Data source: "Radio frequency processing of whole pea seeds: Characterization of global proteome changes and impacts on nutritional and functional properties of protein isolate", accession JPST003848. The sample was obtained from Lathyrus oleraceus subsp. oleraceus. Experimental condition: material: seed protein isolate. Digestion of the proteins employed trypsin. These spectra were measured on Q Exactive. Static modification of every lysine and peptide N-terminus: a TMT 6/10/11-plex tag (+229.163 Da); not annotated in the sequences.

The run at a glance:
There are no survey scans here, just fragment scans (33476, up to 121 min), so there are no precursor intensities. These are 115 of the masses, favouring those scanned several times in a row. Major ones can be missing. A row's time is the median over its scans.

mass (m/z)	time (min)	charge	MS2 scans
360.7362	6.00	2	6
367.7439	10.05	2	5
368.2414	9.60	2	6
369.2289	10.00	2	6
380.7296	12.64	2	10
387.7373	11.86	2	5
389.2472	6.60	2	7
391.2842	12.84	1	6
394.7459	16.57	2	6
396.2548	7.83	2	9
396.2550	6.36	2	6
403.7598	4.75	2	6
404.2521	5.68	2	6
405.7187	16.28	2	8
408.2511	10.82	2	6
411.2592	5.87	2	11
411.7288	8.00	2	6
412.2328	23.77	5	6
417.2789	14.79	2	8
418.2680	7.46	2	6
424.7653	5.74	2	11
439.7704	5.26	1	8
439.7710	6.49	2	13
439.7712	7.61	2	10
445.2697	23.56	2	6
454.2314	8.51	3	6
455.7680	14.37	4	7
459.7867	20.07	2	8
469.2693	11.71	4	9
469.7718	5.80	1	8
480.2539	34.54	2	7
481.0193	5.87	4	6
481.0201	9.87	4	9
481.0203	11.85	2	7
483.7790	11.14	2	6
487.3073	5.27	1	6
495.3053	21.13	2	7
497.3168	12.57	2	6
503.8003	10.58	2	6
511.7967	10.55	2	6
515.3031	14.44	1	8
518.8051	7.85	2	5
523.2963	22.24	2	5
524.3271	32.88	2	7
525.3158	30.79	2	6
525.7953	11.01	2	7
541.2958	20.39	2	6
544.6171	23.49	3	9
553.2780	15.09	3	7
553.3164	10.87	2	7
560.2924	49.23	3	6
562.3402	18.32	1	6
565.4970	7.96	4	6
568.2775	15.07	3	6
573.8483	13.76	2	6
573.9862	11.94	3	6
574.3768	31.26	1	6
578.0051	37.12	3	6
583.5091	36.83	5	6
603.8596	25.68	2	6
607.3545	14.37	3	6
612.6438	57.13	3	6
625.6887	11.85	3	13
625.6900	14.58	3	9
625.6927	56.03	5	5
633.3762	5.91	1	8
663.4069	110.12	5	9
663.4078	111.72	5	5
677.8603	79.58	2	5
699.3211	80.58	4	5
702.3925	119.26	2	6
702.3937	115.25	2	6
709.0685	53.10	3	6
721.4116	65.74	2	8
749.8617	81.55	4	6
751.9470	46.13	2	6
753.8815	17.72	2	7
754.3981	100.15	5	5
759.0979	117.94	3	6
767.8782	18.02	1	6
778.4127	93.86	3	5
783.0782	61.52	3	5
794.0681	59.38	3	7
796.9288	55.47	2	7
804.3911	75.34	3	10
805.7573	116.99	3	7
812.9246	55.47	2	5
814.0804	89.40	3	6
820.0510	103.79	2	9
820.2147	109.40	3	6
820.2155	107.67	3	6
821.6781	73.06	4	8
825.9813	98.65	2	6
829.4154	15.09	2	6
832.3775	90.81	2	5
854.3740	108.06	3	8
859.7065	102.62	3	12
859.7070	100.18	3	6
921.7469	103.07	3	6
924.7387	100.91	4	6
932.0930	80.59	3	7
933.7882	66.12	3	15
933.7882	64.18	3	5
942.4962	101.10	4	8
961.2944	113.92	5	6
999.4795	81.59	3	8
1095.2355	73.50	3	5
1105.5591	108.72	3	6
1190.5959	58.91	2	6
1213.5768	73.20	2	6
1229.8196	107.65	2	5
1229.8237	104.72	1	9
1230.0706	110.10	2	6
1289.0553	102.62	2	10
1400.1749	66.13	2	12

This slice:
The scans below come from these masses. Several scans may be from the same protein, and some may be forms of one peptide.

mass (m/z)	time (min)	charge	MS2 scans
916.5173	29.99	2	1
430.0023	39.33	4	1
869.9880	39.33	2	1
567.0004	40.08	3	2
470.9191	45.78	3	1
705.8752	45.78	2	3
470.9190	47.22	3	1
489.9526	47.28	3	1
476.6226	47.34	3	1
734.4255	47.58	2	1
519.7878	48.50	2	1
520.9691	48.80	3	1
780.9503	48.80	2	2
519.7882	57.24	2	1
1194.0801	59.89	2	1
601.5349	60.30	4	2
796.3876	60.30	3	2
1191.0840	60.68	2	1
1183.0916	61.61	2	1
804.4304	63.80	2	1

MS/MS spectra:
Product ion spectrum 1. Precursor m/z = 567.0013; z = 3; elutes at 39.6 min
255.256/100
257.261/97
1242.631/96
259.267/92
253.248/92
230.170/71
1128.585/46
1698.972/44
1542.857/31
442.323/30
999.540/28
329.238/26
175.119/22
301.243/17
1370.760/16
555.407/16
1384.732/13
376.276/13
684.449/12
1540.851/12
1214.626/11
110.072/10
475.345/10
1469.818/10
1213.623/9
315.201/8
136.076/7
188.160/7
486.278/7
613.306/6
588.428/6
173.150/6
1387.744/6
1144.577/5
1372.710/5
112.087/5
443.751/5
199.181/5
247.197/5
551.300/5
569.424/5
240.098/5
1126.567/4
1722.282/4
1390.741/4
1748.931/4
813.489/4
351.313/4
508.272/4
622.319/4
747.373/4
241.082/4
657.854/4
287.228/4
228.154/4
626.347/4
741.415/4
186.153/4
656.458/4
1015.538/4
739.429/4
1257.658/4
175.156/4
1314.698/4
Peak labels: 175.119 -> y1, 315.201 -> y3^2+, 443.751 -> y5^2+, 1015.538 -> y6, 508.272 -> y6^2+, 1144.577 -> y7, 1257.658 -> y8, 1370.760 -> y9, 329.238 -> b1, 442.323 -> b2, 555.407 -> b3, 684.449 -> b4, 813.489 -> b5, 741.415 -> y4-17, 1126.567 -> y7-18, 301.243 -> a1, 656.458 -> a4, 1698.972 -> prec, 112.087 -> imm. R-17, 230.170 -> whole tag
Candidate: VLLEEQEKD(-18.01)R
Estimated probability: 85%
Also possible: anything else (prob. 15%)

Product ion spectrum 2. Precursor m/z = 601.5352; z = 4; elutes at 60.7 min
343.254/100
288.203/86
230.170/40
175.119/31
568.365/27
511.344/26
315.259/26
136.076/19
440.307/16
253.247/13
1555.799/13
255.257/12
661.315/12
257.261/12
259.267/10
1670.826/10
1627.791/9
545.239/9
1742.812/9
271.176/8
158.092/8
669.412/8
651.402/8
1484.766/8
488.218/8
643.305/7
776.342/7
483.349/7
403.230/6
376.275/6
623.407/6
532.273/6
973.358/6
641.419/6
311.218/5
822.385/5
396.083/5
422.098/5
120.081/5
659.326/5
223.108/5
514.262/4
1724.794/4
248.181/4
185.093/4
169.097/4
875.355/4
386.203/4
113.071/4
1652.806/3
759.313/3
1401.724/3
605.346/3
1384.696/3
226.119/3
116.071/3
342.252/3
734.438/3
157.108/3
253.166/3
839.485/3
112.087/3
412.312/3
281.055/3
Peak labels: 175.119 -> y1, 288.203 -> y2, 403.230 -> y3, 532.273 -> y4, 661.315 -> y5, 776.342 -> y6, 343.254 -> b1, 440.307 -> b2, 511.344 -> b3, 568.365 -> b4, 669.412 -> b5, 1627.791 -> b13, 1742.812 -> b14, 157.108 -> y1-18, 158.092 -> y1-17, 271.176 -> y2-17, 386.203 -> y3-17, 514.262 -> y4-18, 643.305 -> y5-18, 759.313 -> y6-17, 651.402 -> b5-18, 839.485 -> b7-18, 1724.794 -> b14-18, 315.259 -> a1, 412.312 -> a2, 483.349 -> a3, 641.419 -> a5, 169.097 -> internal-PA, 226.119 -> internal-PAG, 396.083 -> internal-NQD(+37.95), 112.087 -> imm. R-17, 136.076 -> imm. Y, 230.170 -> whole tag
Candidate: IPAGTTSYLVNQDDEEDLR + a calcium ion in place of two protons (+37.947 Da) (site open)
Estimated probability: 45%
Also possible: LPAGTTSYLVNQDDEEDLR, carrying a calcium ion in place of two protons (+37.947 Da) at an undetermined site (prob. 45%)

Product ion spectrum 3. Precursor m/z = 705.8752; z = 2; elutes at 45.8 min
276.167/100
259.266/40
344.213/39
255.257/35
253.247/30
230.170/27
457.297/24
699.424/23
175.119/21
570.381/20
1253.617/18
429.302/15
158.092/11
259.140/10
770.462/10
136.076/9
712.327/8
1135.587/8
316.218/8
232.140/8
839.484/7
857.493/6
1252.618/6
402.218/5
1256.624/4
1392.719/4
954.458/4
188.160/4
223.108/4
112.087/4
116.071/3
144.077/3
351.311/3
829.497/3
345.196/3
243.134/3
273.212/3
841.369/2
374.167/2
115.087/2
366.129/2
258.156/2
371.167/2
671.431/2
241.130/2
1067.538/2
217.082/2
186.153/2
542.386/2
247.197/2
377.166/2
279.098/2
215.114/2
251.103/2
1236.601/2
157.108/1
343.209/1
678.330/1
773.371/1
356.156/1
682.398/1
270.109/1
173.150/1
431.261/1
Peak labels: 175.119 -> y1, 276.167 -> y2, 712.327 -> y6, 841.369 -> y7, 954.458 -> y8, 1067.538 -> y9, 344.213 -> b1, 457.297 -> b2, 570.381 -> b3, 699.424 -> b4, 770.462 -> b5, 857.493 -> b6, 1135.587 -> b8, 157.108 -> y1-18, 158.092 -> y1-17, 258.156 -> y2-18, 259.140 -> y2-17, 374.167 -> y3-17, 682.398 -> b4-17, 839.484 -> b6-18, 316.218 -> a1, 429.302 -> a2, 542.386 -> a3, 671.431 -> a4, 829.497 -> a6, 217.082 -> internal-N(+0.98)T, 223.108 -> internal-SY-28, 243.134 -> internal-LE, 251.103 -> internal-SY, 279.098 -> internal-YN(+0.98), 366.129 -> internal-SYN(+0.98), 112.087 -> imm. R-17, 136.076 -> imm. Y, 230.170 -> whole tag
Candidate: NILEASYN(+0.98)TR
Estimated probability: 99%

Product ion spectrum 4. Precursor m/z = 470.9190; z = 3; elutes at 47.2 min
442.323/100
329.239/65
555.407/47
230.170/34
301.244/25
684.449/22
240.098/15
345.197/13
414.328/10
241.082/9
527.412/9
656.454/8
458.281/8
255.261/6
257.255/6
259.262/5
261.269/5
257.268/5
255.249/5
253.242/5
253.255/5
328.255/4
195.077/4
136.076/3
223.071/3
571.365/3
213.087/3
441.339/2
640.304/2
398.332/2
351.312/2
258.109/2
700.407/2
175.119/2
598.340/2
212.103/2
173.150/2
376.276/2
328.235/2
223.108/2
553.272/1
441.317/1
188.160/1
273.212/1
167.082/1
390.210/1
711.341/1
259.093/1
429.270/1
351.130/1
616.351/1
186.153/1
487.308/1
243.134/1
Peak labels: 175.119 -> y1, 390.210 -> y3, 553.272 -> y4, 640.304 -> y5, 711.341 -> y6, 345.197 -> b1, 458.281 -> b2, 571.365 -> b3, 700.407 -> b4, 136.076 -> imm. Y, 230.170 -> whole tag
Candidate: N(+0.98)ILEASYNTR
Estimated probability: 90%

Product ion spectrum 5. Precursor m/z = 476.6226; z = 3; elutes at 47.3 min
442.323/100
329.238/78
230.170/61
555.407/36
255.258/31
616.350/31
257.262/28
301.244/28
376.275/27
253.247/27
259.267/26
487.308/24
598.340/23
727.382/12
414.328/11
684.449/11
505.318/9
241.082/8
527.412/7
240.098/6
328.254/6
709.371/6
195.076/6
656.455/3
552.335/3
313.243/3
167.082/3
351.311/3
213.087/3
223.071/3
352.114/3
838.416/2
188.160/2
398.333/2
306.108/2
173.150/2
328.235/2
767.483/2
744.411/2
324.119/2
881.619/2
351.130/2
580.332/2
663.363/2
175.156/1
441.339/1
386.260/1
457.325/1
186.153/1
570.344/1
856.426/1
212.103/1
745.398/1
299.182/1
Relative to scan 1, the neutral mass is about 271.14 Da lighter. Recurring here: that scan's b1, b2, b3 and b4. Moved by the same mass: that scan's y6 to 744.411 (y4 here).
Peak labels: 376.275 -> y1, 505.318 -> y2, 744.411 -> y4, 329.238 -> b1, 442.323 -> b2, 555.407 -> b3, 684.449 -> b4, 487.308 -> y2-18, 616.350 -> y3-17, 727.382 -> y4-17, 856.426 -> y5-17, 301.244 -> a1, 414.328 -> a2, 527.412 -> a3, 656.455 -> a4, 212.103 -> internal-E(-18.01)Q-28, 213.087 -> internal-EE(-18.01)-28, 223.071 -> internal-EE(-18.01)-18, 240.098 -> internal-E(-18.01)Q, 241.082 -> internal-EE(-18.01), 230.170 -> whole tag
Candidate: VLLEE(-18.01)QEK
Estimated probability: 80%
Also possible: VLLEEQE(-18.01)K (prob. 5%); anything else (prob. 15%)

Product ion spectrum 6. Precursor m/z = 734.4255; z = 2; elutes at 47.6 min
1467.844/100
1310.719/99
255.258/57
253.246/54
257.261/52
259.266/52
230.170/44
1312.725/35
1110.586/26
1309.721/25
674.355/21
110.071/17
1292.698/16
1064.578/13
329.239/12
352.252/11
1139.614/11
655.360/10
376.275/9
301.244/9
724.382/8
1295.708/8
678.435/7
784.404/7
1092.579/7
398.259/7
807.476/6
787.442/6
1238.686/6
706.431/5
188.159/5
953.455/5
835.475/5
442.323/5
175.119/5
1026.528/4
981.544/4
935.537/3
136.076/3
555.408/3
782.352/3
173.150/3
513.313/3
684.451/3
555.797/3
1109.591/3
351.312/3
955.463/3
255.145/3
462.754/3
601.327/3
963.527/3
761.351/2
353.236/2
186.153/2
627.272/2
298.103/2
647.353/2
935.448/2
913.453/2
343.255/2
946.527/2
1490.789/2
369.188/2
Peak labels: 376.275 -> y1, 784.404 -> y4, 913.453 -> y5, 1026.528 -> y6, 1139.614 -> y7, 329.239 -> b1, 442.323 -> b2, 555.408 -> b3, 684.451 -> b4, 835.475 -> b5, 963.527 -> b6, 1092.579 -> b7, 301.244 -> a1, 807.476 -> a5, 935.537 -> a6, 1064.578 -> a7, 1467.844 -> prec, 230.170 -> whole tag
Candidate: VLLEEQEK with a sodium ion in place of a proton (+21.982 Da) (unlocalised)
Estimated probability: 40%
Also possible: anything else (prob. 60%)

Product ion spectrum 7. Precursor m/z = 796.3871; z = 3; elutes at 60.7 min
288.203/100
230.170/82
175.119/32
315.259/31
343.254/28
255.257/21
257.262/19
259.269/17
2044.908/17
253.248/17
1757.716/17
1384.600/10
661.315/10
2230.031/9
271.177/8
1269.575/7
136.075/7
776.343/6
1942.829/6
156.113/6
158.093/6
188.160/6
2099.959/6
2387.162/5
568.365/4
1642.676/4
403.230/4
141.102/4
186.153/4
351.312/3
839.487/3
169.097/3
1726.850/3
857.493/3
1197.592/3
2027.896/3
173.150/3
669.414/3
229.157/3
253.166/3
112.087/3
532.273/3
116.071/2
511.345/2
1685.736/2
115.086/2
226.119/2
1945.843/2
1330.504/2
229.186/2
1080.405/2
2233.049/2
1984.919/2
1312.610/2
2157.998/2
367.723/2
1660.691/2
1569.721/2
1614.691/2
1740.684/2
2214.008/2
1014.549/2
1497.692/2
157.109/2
Peak labels: 175.119 -> y1, 288.203 -> y2, 403.230 -> y3, 532.273 -> y4, 661.315 -> y5, 776.343 -> y6, 2044.908 -> y18, 343.254 -> b1, 511.345 -> b3, 568.365 -> b4, 669.414 -> b5, 857.493 -> b7, 1726.850 -> b14, 1984.919 -> b16, 2099.959 -> b17, 157.109 -> y1-18, 158.093 -> y1-17, 271.177 -> y2-17, 2027.896 -> y18-17, 839.487 -> b7-18, 315.259 -> a1, 2387.162 -> prec, 141.102 -> internal-PA-28, 169.097 -> internal-PA, 226.119 -> internal-PAG, 112.087 -> imm. R-17, 136.075 -> imm. Y, 230.170 -> whole tag
Candidate: IPAGTTSYLVNQDDEEDLR with a sodium ion in place of a proton (+21.982 Da); the site is not settled
Estimated probability: 45%
Also possible: LPAGTTSYLVNQDDEEDLR with a sodium ion in place of a proton (+21.982 Da) (unlocalised) (prob. 45%)

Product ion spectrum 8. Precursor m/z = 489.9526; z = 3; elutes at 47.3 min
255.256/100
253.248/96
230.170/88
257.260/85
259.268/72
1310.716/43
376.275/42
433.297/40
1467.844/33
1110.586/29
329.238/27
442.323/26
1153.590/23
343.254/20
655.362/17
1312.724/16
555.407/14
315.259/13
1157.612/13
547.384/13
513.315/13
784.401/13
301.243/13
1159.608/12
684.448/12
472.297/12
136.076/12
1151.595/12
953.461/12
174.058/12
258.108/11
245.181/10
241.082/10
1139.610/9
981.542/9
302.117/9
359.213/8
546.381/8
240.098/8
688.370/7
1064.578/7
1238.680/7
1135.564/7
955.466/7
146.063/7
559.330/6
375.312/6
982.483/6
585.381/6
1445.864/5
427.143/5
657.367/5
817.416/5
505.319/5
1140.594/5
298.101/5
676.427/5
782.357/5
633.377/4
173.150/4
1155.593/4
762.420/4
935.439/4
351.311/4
Relative to scan 1, the neutral mass is about 231.15 Da lighter. The peaks in common include scan 1's b1, b2, b3 and b4. Shifted by that mass: that scan's y6 to 784.401 (y4 here), y9 to 1139.610 (y7 here).
Peak labels: 376.275 -> y1, 655.362 -> y3, 784.401 -> y4, 1139.610 -> y7, 329.238 -> b1, 442.323 -> b2, 555.407 -> b3, 684.448 -> b4, 301.243 -> a1, 1467.844 -> prec, 230.170 -> whole tag
Candidate: VLLEEQEK and a sodium ion in place of a proton (+21.982 Da), position not fixed by the fragments
Estimated probability: 90%

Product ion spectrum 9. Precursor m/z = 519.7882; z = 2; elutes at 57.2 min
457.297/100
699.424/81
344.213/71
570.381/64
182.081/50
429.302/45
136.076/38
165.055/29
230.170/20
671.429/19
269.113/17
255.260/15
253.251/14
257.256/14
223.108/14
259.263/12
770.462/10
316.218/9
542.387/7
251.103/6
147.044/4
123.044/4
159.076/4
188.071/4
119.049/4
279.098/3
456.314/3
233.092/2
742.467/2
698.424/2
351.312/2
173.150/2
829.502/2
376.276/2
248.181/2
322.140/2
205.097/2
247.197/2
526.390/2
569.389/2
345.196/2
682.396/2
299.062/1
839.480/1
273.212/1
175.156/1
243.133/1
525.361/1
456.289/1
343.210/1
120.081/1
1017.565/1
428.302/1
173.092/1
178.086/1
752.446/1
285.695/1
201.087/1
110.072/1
Against scan 3, this peptide measures about 372.17 Da lighter. Shared peaks include scan 3's b1, b2, b3, b4 and b5.
Peak labels: 182.081 -> y1, 269.113 -> y2, 344.213 -> b1, 457.297 -> b2, 570.381 -> b3, 699.424 -> b4, 770.462 -> b5, 251.103 -> y2-18, 322.140 -> y3-18, 682.396 -> b4-17, 752.446 -> b5-18, 839.480 -> b6-18, 316.218 -> a1, 429.302 -> a2, 542.387 -> a3, 671.429 -> a4, 742.467 -> a5, 159.076 -> internal-AS, 173.092 -> internal-EA-28, 201.087 -> internal-EA, 243.133 -> internal-LE, 136.076 -> imm. Y, 230.170 -> whole tag
Candidate: NILEASY
Estimated probability: 99%

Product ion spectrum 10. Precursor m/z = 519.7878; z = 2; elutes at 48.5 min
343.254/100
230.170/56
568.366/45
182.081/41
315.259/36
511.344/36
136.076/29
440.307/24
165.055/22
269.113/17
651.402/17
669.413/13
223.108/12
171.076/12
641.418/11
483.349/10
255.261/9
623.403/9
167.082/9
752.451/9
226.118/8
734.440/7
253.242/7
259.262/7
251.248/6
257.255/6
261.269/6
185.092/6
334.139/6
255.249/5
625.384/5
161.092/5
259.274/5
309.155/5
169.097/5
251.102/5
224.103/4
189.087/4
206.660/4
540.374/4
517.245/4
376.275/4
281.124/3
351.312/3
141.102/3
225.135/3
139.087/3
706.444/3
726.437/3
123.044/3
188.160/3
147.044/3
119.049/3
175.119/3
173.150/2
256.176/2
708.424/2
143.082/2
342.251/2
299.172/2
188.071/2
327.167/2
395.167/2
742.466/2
Peak labels: 182.081 -> y1, 269.113 -> y2, 343.254 -> b1, 440.307 -> b2, 511.344 -> b3, 568.366 -> b4, 669.413 -> b5, 251.102 -> y2-18, 651.402 -> b5-18, 752.451 -> b6-18, 315.259 -> a1, 483.349 -> a3, 540.374 -> a4, 641.418 -> a5, 141.102 -> internal-PA-28, 161.092 -> internal-TS-28, 169.097 -> internal-PA, 171.076 -> internal-TS-18, 189.087 -> internal-TS, 226.118 -> internal-PAG, 327.167 -> internal-PAGT, 136.076 -> imm. Y, 230.170 -> whole tag
Candidate: IPAGTTSY
Estimated probability: 50%
Also possible: LPAGTTSY (prob. 50%)

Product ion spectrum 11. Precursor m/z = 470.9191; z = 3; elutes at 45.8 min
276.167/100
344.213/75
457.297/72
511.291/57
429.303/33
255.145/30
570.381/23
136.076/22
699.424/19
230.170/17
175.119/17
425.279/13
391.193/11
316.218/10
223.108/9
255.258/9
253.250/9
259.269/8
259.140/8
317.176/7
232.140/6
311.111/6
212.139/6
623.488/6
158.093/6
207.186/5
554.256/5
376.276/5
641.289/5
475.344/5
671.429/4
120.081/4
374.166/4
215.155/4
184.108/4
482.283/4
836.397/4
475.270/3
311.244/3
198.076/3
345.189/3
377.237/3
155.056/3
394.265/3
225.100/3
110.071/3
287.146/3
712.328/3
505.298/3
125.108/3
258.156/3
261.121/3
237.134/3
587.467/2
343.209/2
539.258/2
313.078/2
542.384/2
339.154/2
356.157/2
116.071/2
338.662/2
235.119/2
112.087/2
Same neutral mass as scan 3, in a different charge state and at about the same time. The peaks in common include that scan's b1, b2, b3, b4, y1, y2 and y6.
Peak labels: 175.119 -> y1, 276.167 -> y2, 391.193 -> y3, 554.256 -> y4, 641.289 -> y5, 712.328 -> y6, 344.213 -> b1, 457.297 -> b2, 570.381 -> b3, 699.424 -> b4, 158.093 -> y1-17, 258.156 -> y2-18, 259.140 -> y2-17, 374.166 -> y3-17, 316.218 -> a1, 429.303 -> a2, 542.384 -> a3, 671.429 -> a4, 112.087 -> imm. R-17, 136.076 -> imm. Y, 230.170 -> whole tag
Candidate: NILEASYN(+0.98)TR
Estimated probability: 99%

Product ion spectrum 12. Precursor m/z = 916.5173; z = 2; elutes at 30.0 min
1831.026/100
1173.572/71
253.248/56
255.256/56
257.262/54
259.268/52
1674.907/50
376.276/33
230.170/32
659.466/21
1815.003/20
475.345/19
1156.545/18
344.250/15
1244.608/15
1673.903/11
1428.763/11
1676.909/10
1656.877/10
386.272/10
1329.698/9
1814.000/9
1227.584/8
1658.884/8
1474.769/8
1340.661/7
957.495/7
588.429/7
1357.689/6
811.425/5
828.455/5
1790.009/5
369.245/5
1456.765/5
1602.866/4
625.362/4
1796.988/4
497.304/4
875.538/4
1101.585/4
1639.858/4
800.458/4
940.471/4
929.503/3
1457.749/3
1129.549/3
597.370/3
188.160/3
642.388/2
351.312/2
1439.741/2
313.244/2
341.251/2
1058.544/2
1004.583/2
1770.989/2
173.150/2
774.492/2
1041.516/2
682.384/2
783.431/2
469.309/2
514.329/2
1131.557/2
Peak labels: 376.276 -> y1, 475.345 -> y2, 588.429 -> y3, 659.466 -> y4, 774.492 -> y5, 875.538 -> y6, 1004.583 -> y7, 386.272 -> b1, 514.329 -> b2, 642.388 -> b3, 828.455 -> b5, 957.495 -> b6, 1058.544 -> b7, 1173.572 -> b8, 1244.608 -> b9, 1357.689 -> b10, 1456.765 -> b11, 1428.763 -> y11-18, 497.304 -> b2-17, 625.362 -> b3-17, 682.384 -> b4-17, 811.425 -> b5-17, 940.471 -> b6-17, 1041.516 -> b7-17, 1156.545 -> b8-17, 1227.584 -> b9-17, 1340.661 -> b10-17, 1439.741 -> b11-17, 800.458 -> a5, 929.503 -> a6, 1329.698 -> a10, 230.170 -> whole tag
Candidate: RQQGEETDAIVK
Estimated probability: 99%

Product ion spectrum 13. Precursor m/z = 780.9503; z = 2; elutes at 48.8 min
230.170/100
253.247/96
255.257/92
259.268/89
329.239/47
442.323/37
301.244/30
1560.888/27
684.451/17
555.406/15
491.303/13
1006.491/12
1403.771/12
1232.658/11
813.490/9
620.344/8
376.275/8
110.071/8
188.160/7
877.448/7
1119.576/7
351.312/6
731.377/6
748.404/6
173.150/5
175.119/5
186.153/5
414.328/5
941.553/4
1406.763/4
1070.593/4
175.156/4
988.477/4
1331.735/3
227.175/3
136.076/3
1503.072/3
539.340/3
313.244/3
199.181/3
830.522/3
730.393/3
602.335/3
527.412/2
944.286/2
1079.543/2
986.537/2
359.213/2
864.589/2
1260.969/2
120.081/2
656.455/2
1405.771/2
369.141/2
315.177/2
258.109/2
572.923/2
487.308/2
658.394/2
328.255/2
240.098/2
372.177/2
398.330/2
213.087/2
Against scan 8, this peptide measures about 93.05 Da heavier. Shared peaks include that scan's b1, b2, b3 and b4. Shifted by that mass: that scan's y3 to 748.404 (y4 here), y4 to 877.448 (y5 here), y7 to 1232.658 (y8 here).
Peak labels: 491.303 -> y2, 620.344 -> y3, 748.404 -> y4, 877.448 -> y5, 1006.491 -> y6, 1119.576 -> y7, 1232.658 -> y8, 329.239 -> b1, 442.323 -> b2, 555.406 -> b3, 684.451 -> b4, 813.490 -> b5, 941.553 -> b6, 1070.593 -> b7, 602.335 -> y3-18, 730.393 -> y4-18, 731.377 -> y4-17, 988.477 -> y6-18, 301.244 -> a1, 414.328 -> a2, 527.412 -> a3, 656.455 -> a4, 1560.888 -> prec, 372.177 -> internal-LEE, 230.170 -> whole tag
Candidate: VLLEEQEKD
Estimated probability: 99%

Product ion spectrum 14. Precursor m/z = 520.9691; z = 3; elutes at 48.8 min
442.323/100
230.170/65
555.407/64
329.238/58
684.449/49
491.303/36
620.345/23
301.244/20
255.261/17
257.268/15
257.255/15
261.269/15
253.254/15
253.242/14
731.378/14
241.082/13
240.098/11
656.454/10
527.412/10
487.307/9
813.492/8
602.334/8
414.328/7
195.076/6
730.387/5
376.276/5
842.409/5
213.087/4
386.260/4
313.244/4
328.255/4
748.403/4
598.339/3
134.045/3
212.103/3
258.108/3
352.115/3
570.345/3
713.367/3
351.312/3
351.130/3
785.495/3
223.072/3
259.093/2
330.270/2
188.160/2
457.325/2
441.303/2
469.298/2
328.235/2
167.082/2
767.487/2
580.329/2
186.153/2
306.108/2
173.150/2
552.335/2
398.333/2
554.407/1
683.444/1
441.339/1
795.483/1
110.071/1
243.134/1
The same neutral mass as scan 13, at another charge and at about the same time. Recurring here: that scan's b1, b2, b3, b4, b5, y2, y3 and y4.
Peak labels: 134.045 -> y1, 491.303 -> y2, 620.345 -> y3, 748.403 -> y4, 329.238 -> b1, 442.323 -> b2, 555.407 -> b3, 684.449 -> b4, 813.492 -> b5, 602.334 -> y3-18, 730.387 -> y4-18, 731.378 -> y4-17, 795.483 -> b5-18, 301.244 -> a1, 414.328 -> a2, 527.412 -> a3, 656.454 -> a4, 785.495 -> a5, 240.098 -> internal-EQ-18, 241.082 -> internal-EE-18, 243.134 -> internal-LE, 258.108 -> internal-EQ, 259.093 -> internal-EE, 469.298 -> internal-EK-18, 487.307 -> internal-EK, 230.170 -> whole tag
Candidate: VLLEEQEKD
Estimated probability: 99%

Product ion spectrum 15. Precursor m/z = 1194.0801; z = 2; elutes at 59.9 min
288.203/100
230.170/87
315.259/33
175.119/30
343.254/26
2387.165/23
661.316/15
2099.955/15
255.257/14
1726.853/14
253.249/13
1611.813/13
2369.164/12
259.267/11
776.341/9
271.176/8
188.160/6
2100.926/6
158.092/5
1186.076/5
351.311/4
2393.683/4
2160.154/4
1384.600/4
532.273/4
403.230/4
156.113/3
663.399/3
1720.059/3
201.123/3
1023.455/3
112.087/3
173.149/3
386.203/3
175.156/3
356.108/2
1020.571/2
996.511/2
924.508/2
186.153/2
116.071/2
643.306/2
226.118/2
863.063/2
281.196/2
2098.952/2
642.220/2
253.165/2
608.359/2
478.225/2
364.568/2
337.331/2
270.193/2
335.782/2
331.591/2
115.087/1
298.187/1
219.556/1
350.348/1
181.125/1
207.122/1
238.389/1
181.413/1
Peak labels: 175.119 -> y1, 288.203 -> y2, 403.230 -> y3, 532.273 -> y4, 661.316 -> y5, 776.341 -> y6, 343.254 -> b1, 1611.813 -> b13, 1726.853 -> b14, 2099.955 -> b17, 158.092 -> y1-17, 270.193 -> y2-18, 271.176 -> y2-17, 386.203 -> y3-17, 643.306 -> y5-18, 315.259 -> a1, 2387.165 -> prec, 226.118 -> internal-PAG, 112.087 -> imm. R-17, 230.170 -> whole tag
Candidate: IPAGTTSYLVNQDDEEDLR with a sodium ion in place of a proton (+21.982 Da) (unlocalised)
Estimated probability: 20%
Also possible: LPAGTTSYLVNQDDEEDLR with a sodium ion in place of a proton (+21.982 Da) (unlocalised) (prob. 20%); anything else (prob. 60%)

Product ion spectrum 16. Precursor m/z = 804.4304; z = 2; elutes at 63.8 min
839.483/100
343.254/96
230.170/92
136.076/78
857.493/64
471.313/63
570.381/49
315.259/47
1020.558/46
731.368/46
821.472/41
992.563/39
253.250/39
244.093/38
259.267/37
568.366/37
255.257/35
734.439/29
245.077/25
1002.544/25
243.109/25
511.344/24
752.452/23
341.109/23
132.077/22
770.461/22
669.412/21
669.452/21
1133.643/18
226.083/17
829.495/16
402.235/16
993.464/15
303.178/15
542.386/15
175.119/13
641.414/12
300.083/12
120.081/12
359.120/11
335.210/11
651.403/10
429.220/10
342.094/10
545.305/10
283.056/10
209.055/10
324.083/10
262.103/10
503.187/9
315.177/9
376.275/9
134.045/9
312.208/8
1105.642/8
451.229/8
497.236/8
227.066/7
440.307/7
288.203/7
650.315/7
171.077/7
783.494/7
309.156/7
Peak labels: 134.045 -> y1, 262.103 -> y2, 343.254 -> b1, 440.307 -> b2, 511.344 -> b3, 568.366 -> b4, 669.412 -> b5, 770.461 -> b6, 857.493 -> b7, 1020.558 -> b8, 1133.643 -> b9, 244.093 -> y2-18, 245.077 -> y2-17, 359.120 -> y3-17, 651.403 -> b5-18, 752.452 -> b6-18, 839.483 -> b7-18, 1002.544 -> b8-18, 315.259 -> a1, 641.414 -> a5, 829.495 -> a7, 992.563 -> a8, 1105.642 -> a9, 243.109 -> internal-NQ, 136.076 -> imm. Y, 230.170 -> whole tag
Candidate: IPAGTTSYLVNQD
Estimated probability: 50%
Also possible: LPAGTTSYLVNQD (prob. 50%)

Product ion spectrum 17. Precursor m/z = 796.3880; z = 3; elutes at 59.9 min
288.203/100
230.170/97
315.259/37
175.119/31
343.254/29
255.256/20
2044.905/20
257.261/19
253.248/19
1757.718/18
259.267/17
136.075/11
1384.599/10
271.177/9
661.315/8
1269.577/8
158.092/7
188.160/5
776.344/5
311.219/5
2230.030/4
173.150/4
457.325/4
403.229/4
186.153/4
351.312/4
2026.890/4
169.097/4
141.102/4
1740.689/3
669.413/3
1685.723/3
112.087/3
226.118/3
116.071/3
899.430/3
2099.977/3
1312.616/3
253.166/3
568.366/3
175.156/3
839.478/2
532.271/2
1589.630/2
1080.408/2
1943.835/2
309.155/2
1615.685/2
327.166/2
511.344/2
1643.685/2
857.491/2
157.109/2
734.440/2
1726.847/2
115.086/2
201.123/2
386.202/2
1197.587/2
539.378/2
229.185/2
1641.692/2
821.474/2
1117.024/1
Peak labels: 175.119 -> y1, 288.203 -> y2, 403.229 -> y3, 532.271 -> y4, 661.315 -> y5, 776.344 -> y6, 2044.905 -> y18, 343.254 -> b1, 511.344 -> b3, 568.366 -> b4, 669.413 -> b5, 857.491 -> b7, 1726.847 -> b14, 157.109 -> y1-18, 158.092 -> y1-17, 271.177 -> y2-17, 386.202 -> y3-17, 2026.890 -> y18-18, 839.478 -> b7-18, 315.259 -> a1, 141.102 -> internal-PA-28, 169.097 -> internal-PA, 226.118 -> internal-PAG, 327.166 -> internal-PAGT, 112.087 -> imm. R-17, 136.075 -> imm. Y, 230.170 -> whole tag
Candidate: IPAGTTSYLVNQDDEEDLR plus a sodium ion in place of a proton (+21.982 Da), site not determined
Estimated probability: 45%
Also possible: LPAGTTSYLVNQDDEEDLR + a sodium ion in place of a proton (+21.982 Da) (site open) (prob. 45%)

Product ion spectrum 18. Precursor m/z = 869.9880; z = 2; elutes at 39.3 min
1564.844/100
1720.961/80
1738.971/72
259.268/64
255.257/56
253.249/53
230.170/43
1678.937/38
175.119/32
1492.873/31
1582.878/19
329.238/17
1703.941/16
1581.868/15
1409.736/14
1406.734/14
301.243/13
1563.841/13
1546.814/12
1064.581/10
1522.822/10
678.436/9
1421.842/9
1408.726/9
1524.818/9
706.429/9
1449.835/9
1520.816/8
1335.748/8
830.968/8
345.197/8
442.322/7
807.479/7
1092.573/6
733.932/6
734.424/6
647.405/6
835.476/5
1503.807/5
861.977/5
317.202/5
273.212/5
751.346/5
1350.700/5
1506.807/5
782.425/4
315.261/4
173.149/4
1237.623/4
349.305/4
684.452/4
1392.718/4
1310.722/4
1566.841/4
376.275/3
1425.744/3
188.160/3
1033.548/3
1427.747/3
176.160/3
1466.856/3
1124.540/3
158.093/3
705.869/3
Compared with scan 8, this peptide measures about 271.13 Da heavier. Recurring here: that scan's b1 and b2. Moved by the same mass: that scan's y1 to 647.405 (y3 here).
Peak labels: 175.119 -> y1, 647.405 -> y3, 1033.548 -> y6, 705.869 -> y9^2+, 329.238 -> b1, 442.322 -> b2, 706.429 -> b4, 835.476 -> b5, 1092.573 -> b7, 1449.835 -> b8, 1564.844 -> b9, 158.093 -> y1-17, 1392.718 -> y9-18, 301.243 -> a1, 678.436 -> a4, 807.479 -> a5, 1064.581 -> a7, 1421.842 -> a8, 1738.971 -> prec, 230.170 -> whole tag
Candidate: VLLEEQEKDR with a sodium ion in place of a proton (+21.982 Da); the site is not settled
Estimated probability: 90%

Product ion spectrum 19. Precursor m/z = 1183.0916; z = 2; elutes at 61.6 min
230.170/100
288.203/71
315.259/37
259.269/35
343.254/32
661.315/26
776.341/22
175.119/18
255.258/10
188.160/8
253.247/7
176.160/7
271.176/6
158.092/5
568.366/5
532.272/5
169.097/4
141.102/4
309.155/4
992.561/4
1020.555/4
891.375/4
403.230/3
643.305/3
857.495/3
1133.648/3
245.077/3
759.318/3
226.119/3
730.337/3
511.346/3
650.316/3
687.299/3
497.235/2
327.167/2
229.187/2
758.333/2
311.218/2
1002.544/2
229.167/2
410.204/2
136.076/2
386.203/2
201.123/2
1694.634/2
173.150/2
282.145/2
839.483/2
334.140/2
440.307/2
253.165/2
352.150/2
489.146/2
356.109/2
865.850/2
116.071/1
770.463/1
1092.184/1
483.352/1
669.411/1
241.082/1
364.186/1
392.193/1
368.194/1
Peak labels: 175.119 -> y1, 288.203 -> y2, 403.230 -> y3, 532.272 -> y4, 661.315 -> y5, 776.341 -> y6, 891.375 -> y7, 343.254 -> b1, 440.307 -> b2, 511.346 -> b3, 568.366 -> b4, 669.411 -> b5, 770.463 -> b6, 857.495 -> b7, 1020.555 -> b8, 1133.648 -> b9, 158.092 -> y1-17, 271.176 -> y2-17, 386.203 -> y3-17, 643.305 -> y5-18, 758.333 -> y6-18, 759.318 -> y6-17, 839.483 -> b7-18, 1002.544 -> b8-18, 315.259 -> a1, 483.352 -> a3, 992.561 -> a8, 141.102 -> internal-PA-28, 169.097 -> internal-PA, 226.119 -> internal-PAG, 245.077 -> internal-DE, 327.167 -> internal-PAGT, 334.140 -> internal-TSY-18, 352.150 -> internal-TSY, 364.186 -> internal-SYL, 489.146 -> internal-DDEE, 136.076 -> imm. Y, 230.170 -> whole tag
Candidate: IPAGTTSYLVNQDDEEDLR
Estimated probability: 50%
Also possible: LPAGTTSYLVNQDDEEDLR (prob. 50%)

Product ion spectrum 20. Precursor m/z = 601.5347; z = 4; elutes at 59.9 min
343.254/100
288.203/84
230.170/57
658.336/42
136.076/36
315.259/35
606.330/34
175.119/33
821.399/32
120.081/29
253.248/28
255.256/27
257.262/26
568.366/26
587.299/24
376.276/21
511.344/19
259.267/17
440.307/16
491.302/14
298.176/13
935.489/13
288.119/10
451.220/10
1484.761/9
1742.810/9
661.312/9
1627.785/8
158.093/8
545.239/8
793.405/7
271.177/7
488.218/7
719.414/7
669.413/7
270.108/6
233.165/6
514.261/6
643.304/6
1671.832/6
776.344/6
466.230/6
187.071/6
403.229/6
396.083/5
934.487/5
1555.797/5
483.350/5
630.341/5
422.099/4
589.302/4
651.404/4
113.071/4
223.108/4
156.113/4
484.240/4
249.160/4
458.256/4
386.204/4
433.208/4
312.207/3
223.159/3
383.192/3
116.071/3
Peak labels: 175.119 -> y1, 288.203 -> y2, 403.229 -> y3, 661.312 -> y5, 776.344 -> y6, 343.254 -> b1, 440.307 -> b2, 511.344 -> b3, 568.366 -> b4, 669.413 -> b5, 1627.785 -> b13, 1742.810 -> b14, 158.093 -> y1-17, 271.177 -> y2-17, 386.204 -> y3-17, 514.261 -> y4-18, 643.304 -> y5-18, 651.404 -> b5-18, 315.259 -> a1, 483.350 -> a3, 396.083 -> internal-NQD(+37.95), 136.076 -> imm. Y, 230.170 -> whole tag
Candidate: IPAGTTSYLVNQDDEEDLR plus a calcium ion in place of two protons (+37.947 Da), site not determined
Estimated probability: 45%
Also possible: LPAGTTSYLVNQDDEEDLR with a calcium ion in place of two protons (+37.947 Da) (unlocalised) (prob. 45%)

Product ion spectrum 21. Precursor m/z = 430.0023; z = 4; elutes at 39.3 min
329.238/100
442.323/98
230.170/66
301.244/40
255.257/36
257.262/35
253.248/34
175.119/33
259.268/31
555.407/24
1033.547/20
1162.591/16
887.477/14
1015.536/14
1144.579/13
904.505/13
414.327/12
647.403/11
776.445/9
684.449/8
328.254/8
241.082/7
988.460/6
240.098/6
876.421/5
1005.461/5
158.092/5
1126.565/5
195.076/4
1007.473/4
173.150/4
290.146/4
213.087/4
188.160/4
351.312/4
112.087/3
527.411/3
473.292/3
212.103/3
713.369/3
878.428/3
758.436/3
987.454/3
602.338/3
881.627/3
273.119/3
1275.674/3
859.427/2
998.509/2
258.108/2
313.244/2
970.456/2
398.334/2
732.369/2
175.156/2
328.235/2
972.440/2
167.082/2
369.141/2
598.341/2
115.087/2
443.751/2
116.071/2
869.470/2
Against scan 1, the neutral mass is about 18.00 Da heavier. The peaks in common include that scan's b1, b2, b3, b4 and y1. Shifted by that mass: that scan's y6 to 1033.547, y7 to 1162.591, y8 to 1275.674.
Peak labels: 175.119 -> y1, 290.146 -> y2, 647.403 -> y3, 776.445 -> y4, 904.505 -> y5, 1033.547 -> y6, 1162.591 -> y7, 1275.674 -> y8, 329.238 -> b1, 442.323 -> b2, 555.407 -> b3, 684.449 -> b4, 158.092 -> y1-17, 273.119 -> y2-17, 758.436 -> y4-18, 887.477 -> y5-17, 443.751 -> y5-18^2+, 1015.536 -> y6-18, 1144.579 -> y7-18, 301.244 -> a1, 414.327 -> a2, 527.411 -> a3, 240.098 -> internal-EQ-18, 258.108 -> internal-EQ, 473.292 -> internal-KD, 602.338 -> internal-EKD, 112.087 -> imm. R-17, 230.170 -> whole tag
Candidate: VLLEEQEKDR
Estimated probability: 99%

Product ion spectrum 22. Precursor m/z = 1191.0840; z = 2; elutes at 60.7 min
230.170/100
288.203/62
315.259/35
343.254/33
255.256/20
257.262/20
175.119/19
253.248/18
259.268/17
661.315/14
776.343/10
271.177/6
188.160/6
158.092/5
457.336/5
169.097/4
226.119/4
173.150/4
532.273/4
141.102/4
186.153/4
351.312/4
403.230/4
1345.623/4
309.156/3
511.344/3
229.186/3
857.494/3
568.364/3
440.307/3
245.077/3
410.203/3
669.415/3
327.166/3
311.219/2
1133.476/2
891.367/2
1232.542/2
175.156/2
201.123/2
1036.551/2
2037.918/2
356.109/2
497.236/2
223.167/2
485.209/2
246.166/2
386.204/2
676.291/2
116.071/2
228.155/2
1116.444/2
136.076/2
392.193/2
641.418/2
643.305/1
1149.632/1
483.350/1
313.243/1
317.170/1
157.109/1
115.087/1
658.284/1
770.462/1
Peak labels: none made
Candidate: no confident match

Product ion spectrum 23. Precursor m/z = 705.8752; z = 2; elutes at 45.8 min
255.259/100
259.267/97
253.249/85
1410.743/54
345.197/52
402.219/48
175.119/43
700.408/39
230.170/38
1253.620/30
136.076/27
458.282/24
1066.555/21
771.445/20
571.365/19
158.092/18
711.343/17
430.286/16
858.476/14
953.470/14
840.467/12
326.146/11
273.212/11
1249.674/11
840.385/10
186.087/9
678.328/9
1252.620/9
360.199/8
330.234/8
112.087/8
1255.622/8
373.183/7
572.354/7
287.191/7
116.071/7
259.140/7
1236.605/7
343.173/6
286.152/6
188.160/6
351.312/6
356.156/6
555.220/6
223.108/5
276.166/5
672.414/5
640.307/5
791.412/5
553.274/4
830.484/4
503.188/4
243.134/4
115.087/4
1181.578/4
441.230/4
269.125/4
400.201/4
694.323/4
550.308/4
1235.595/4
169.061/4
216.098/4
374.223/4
The same neutral mass as scan 4, in a different charge state. Shared peaks include scan 4's b1, b2, b3, b4, y1, y4, y5 and y6.
Peak labels: 175.119 -> y1, 276.166 -> y2, 553.274 -> y4, 640.307 -> y5, 711.343 -> y6, 840.385 -> y7, 953.470 -> y8, 1066.555 -> y9, 345.197 -> b1, 458.282 -> b2, 571.365 -> b3, 700.408 -> b4, 771.445 -> b5, 858.476 -> b6, 158.092 -> y1-17, 259.140 -> y2-17, 373.183 -> y3-17, 694.323 -> y6-17, 840.467 -> b6-18, 430.286 -> a2, 672.414 -> a4, 830.484 -> a6, 1410.743 -> prec, 112.087 -> imm. R-17, 136.076 -> imm. Y, 230.170 -> whole tag
Candidate: N(+0.98)ILEASYNTR
Estimated probability: 99%

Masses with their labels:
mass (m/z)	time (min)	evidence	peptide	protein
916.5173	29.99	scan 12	RQQGEETDAIVK	cvc
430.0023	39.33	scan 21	VLLEEQEKDR	cvc
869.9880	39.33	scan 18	VLLEEQEKDR plus a sodium ion in place of a proton (+21.982 Da), site not determined	cvc
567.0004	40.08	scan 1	VLLEEQEKD(-18.01)R	cvc
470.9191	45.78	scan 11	NILEASYN(+0.98)TR	cvc
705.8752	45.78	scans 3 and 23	N(+0.98)ILEASYNTR	cvc
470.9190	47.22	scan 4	N(+0.98)ILEASYNTR	cvc
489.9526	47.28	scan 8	VLLEEQEK and a sodium ion in place of a proton (+21.982 Da), position not fixed by the fragments	cvc (or a close relative)
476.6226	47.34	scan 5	VLLEE(-18.01)QEK (site uncertain)	cvc (or a close relative)
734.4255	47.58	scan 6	VLLEEQEK and a sodium ion in place of a proton (+21.982 Da), position not fixed by the fragments (only a guess)	cvc (or a close relative), if the peptide is right
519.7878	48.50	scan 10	IPAGTTSY (I or L uncertain)	cvc (or a close relative)
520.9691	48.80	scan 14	VLLEEQEKD	cvc
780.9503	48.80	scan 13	VLLEEQEKD	cvc
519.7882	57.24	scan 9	NILEASY	cvc
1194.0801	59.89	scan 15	IPAGTTSYLVNQDDEEDLR + a sodium ion in place of a proton (+21.982 Da) (site open) (only a guess)	cvc (or a close relative), if the peptide is right
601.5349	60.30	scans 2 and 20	IPAGTTSYLVNQDDEEDLR and a calcium ion in place of two protons (+37.947 Da), position not fixed by the fragments (I or L uncertain)	cvc (or a close relative)
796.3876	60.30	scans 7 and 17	IPAGTTSYLVNQDDEEDLR with a sodium ion in place of a proton (+21.982 Da); the site is not settled (I or L uncertain)	cvc (or a close relative)
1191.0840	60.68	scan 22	unknown	-
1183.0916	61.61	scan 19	IPAGTTSYLVNQDDEEDLR (I or L uncertain)	cvc (or a close relative)
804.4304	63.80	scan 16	IPAGTTSYLVNQD (I or L uncertain)	cvc (or a close relative)

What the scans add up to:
- Scans 1, 2, 3, 4, 5, 7, 8, 9, 10, 11, 12, 13, 14, 16, 17, 18, 19, 20, 21 and 23: 9 peptides of Convicilin (cvc, Q9M3X6). These scans cover residues 294-312, 345-354, 361-370 and 373-384 of its 613 residues. 4 of the peptides could also come from a close relative. Scans 6 and 15 may belong here too.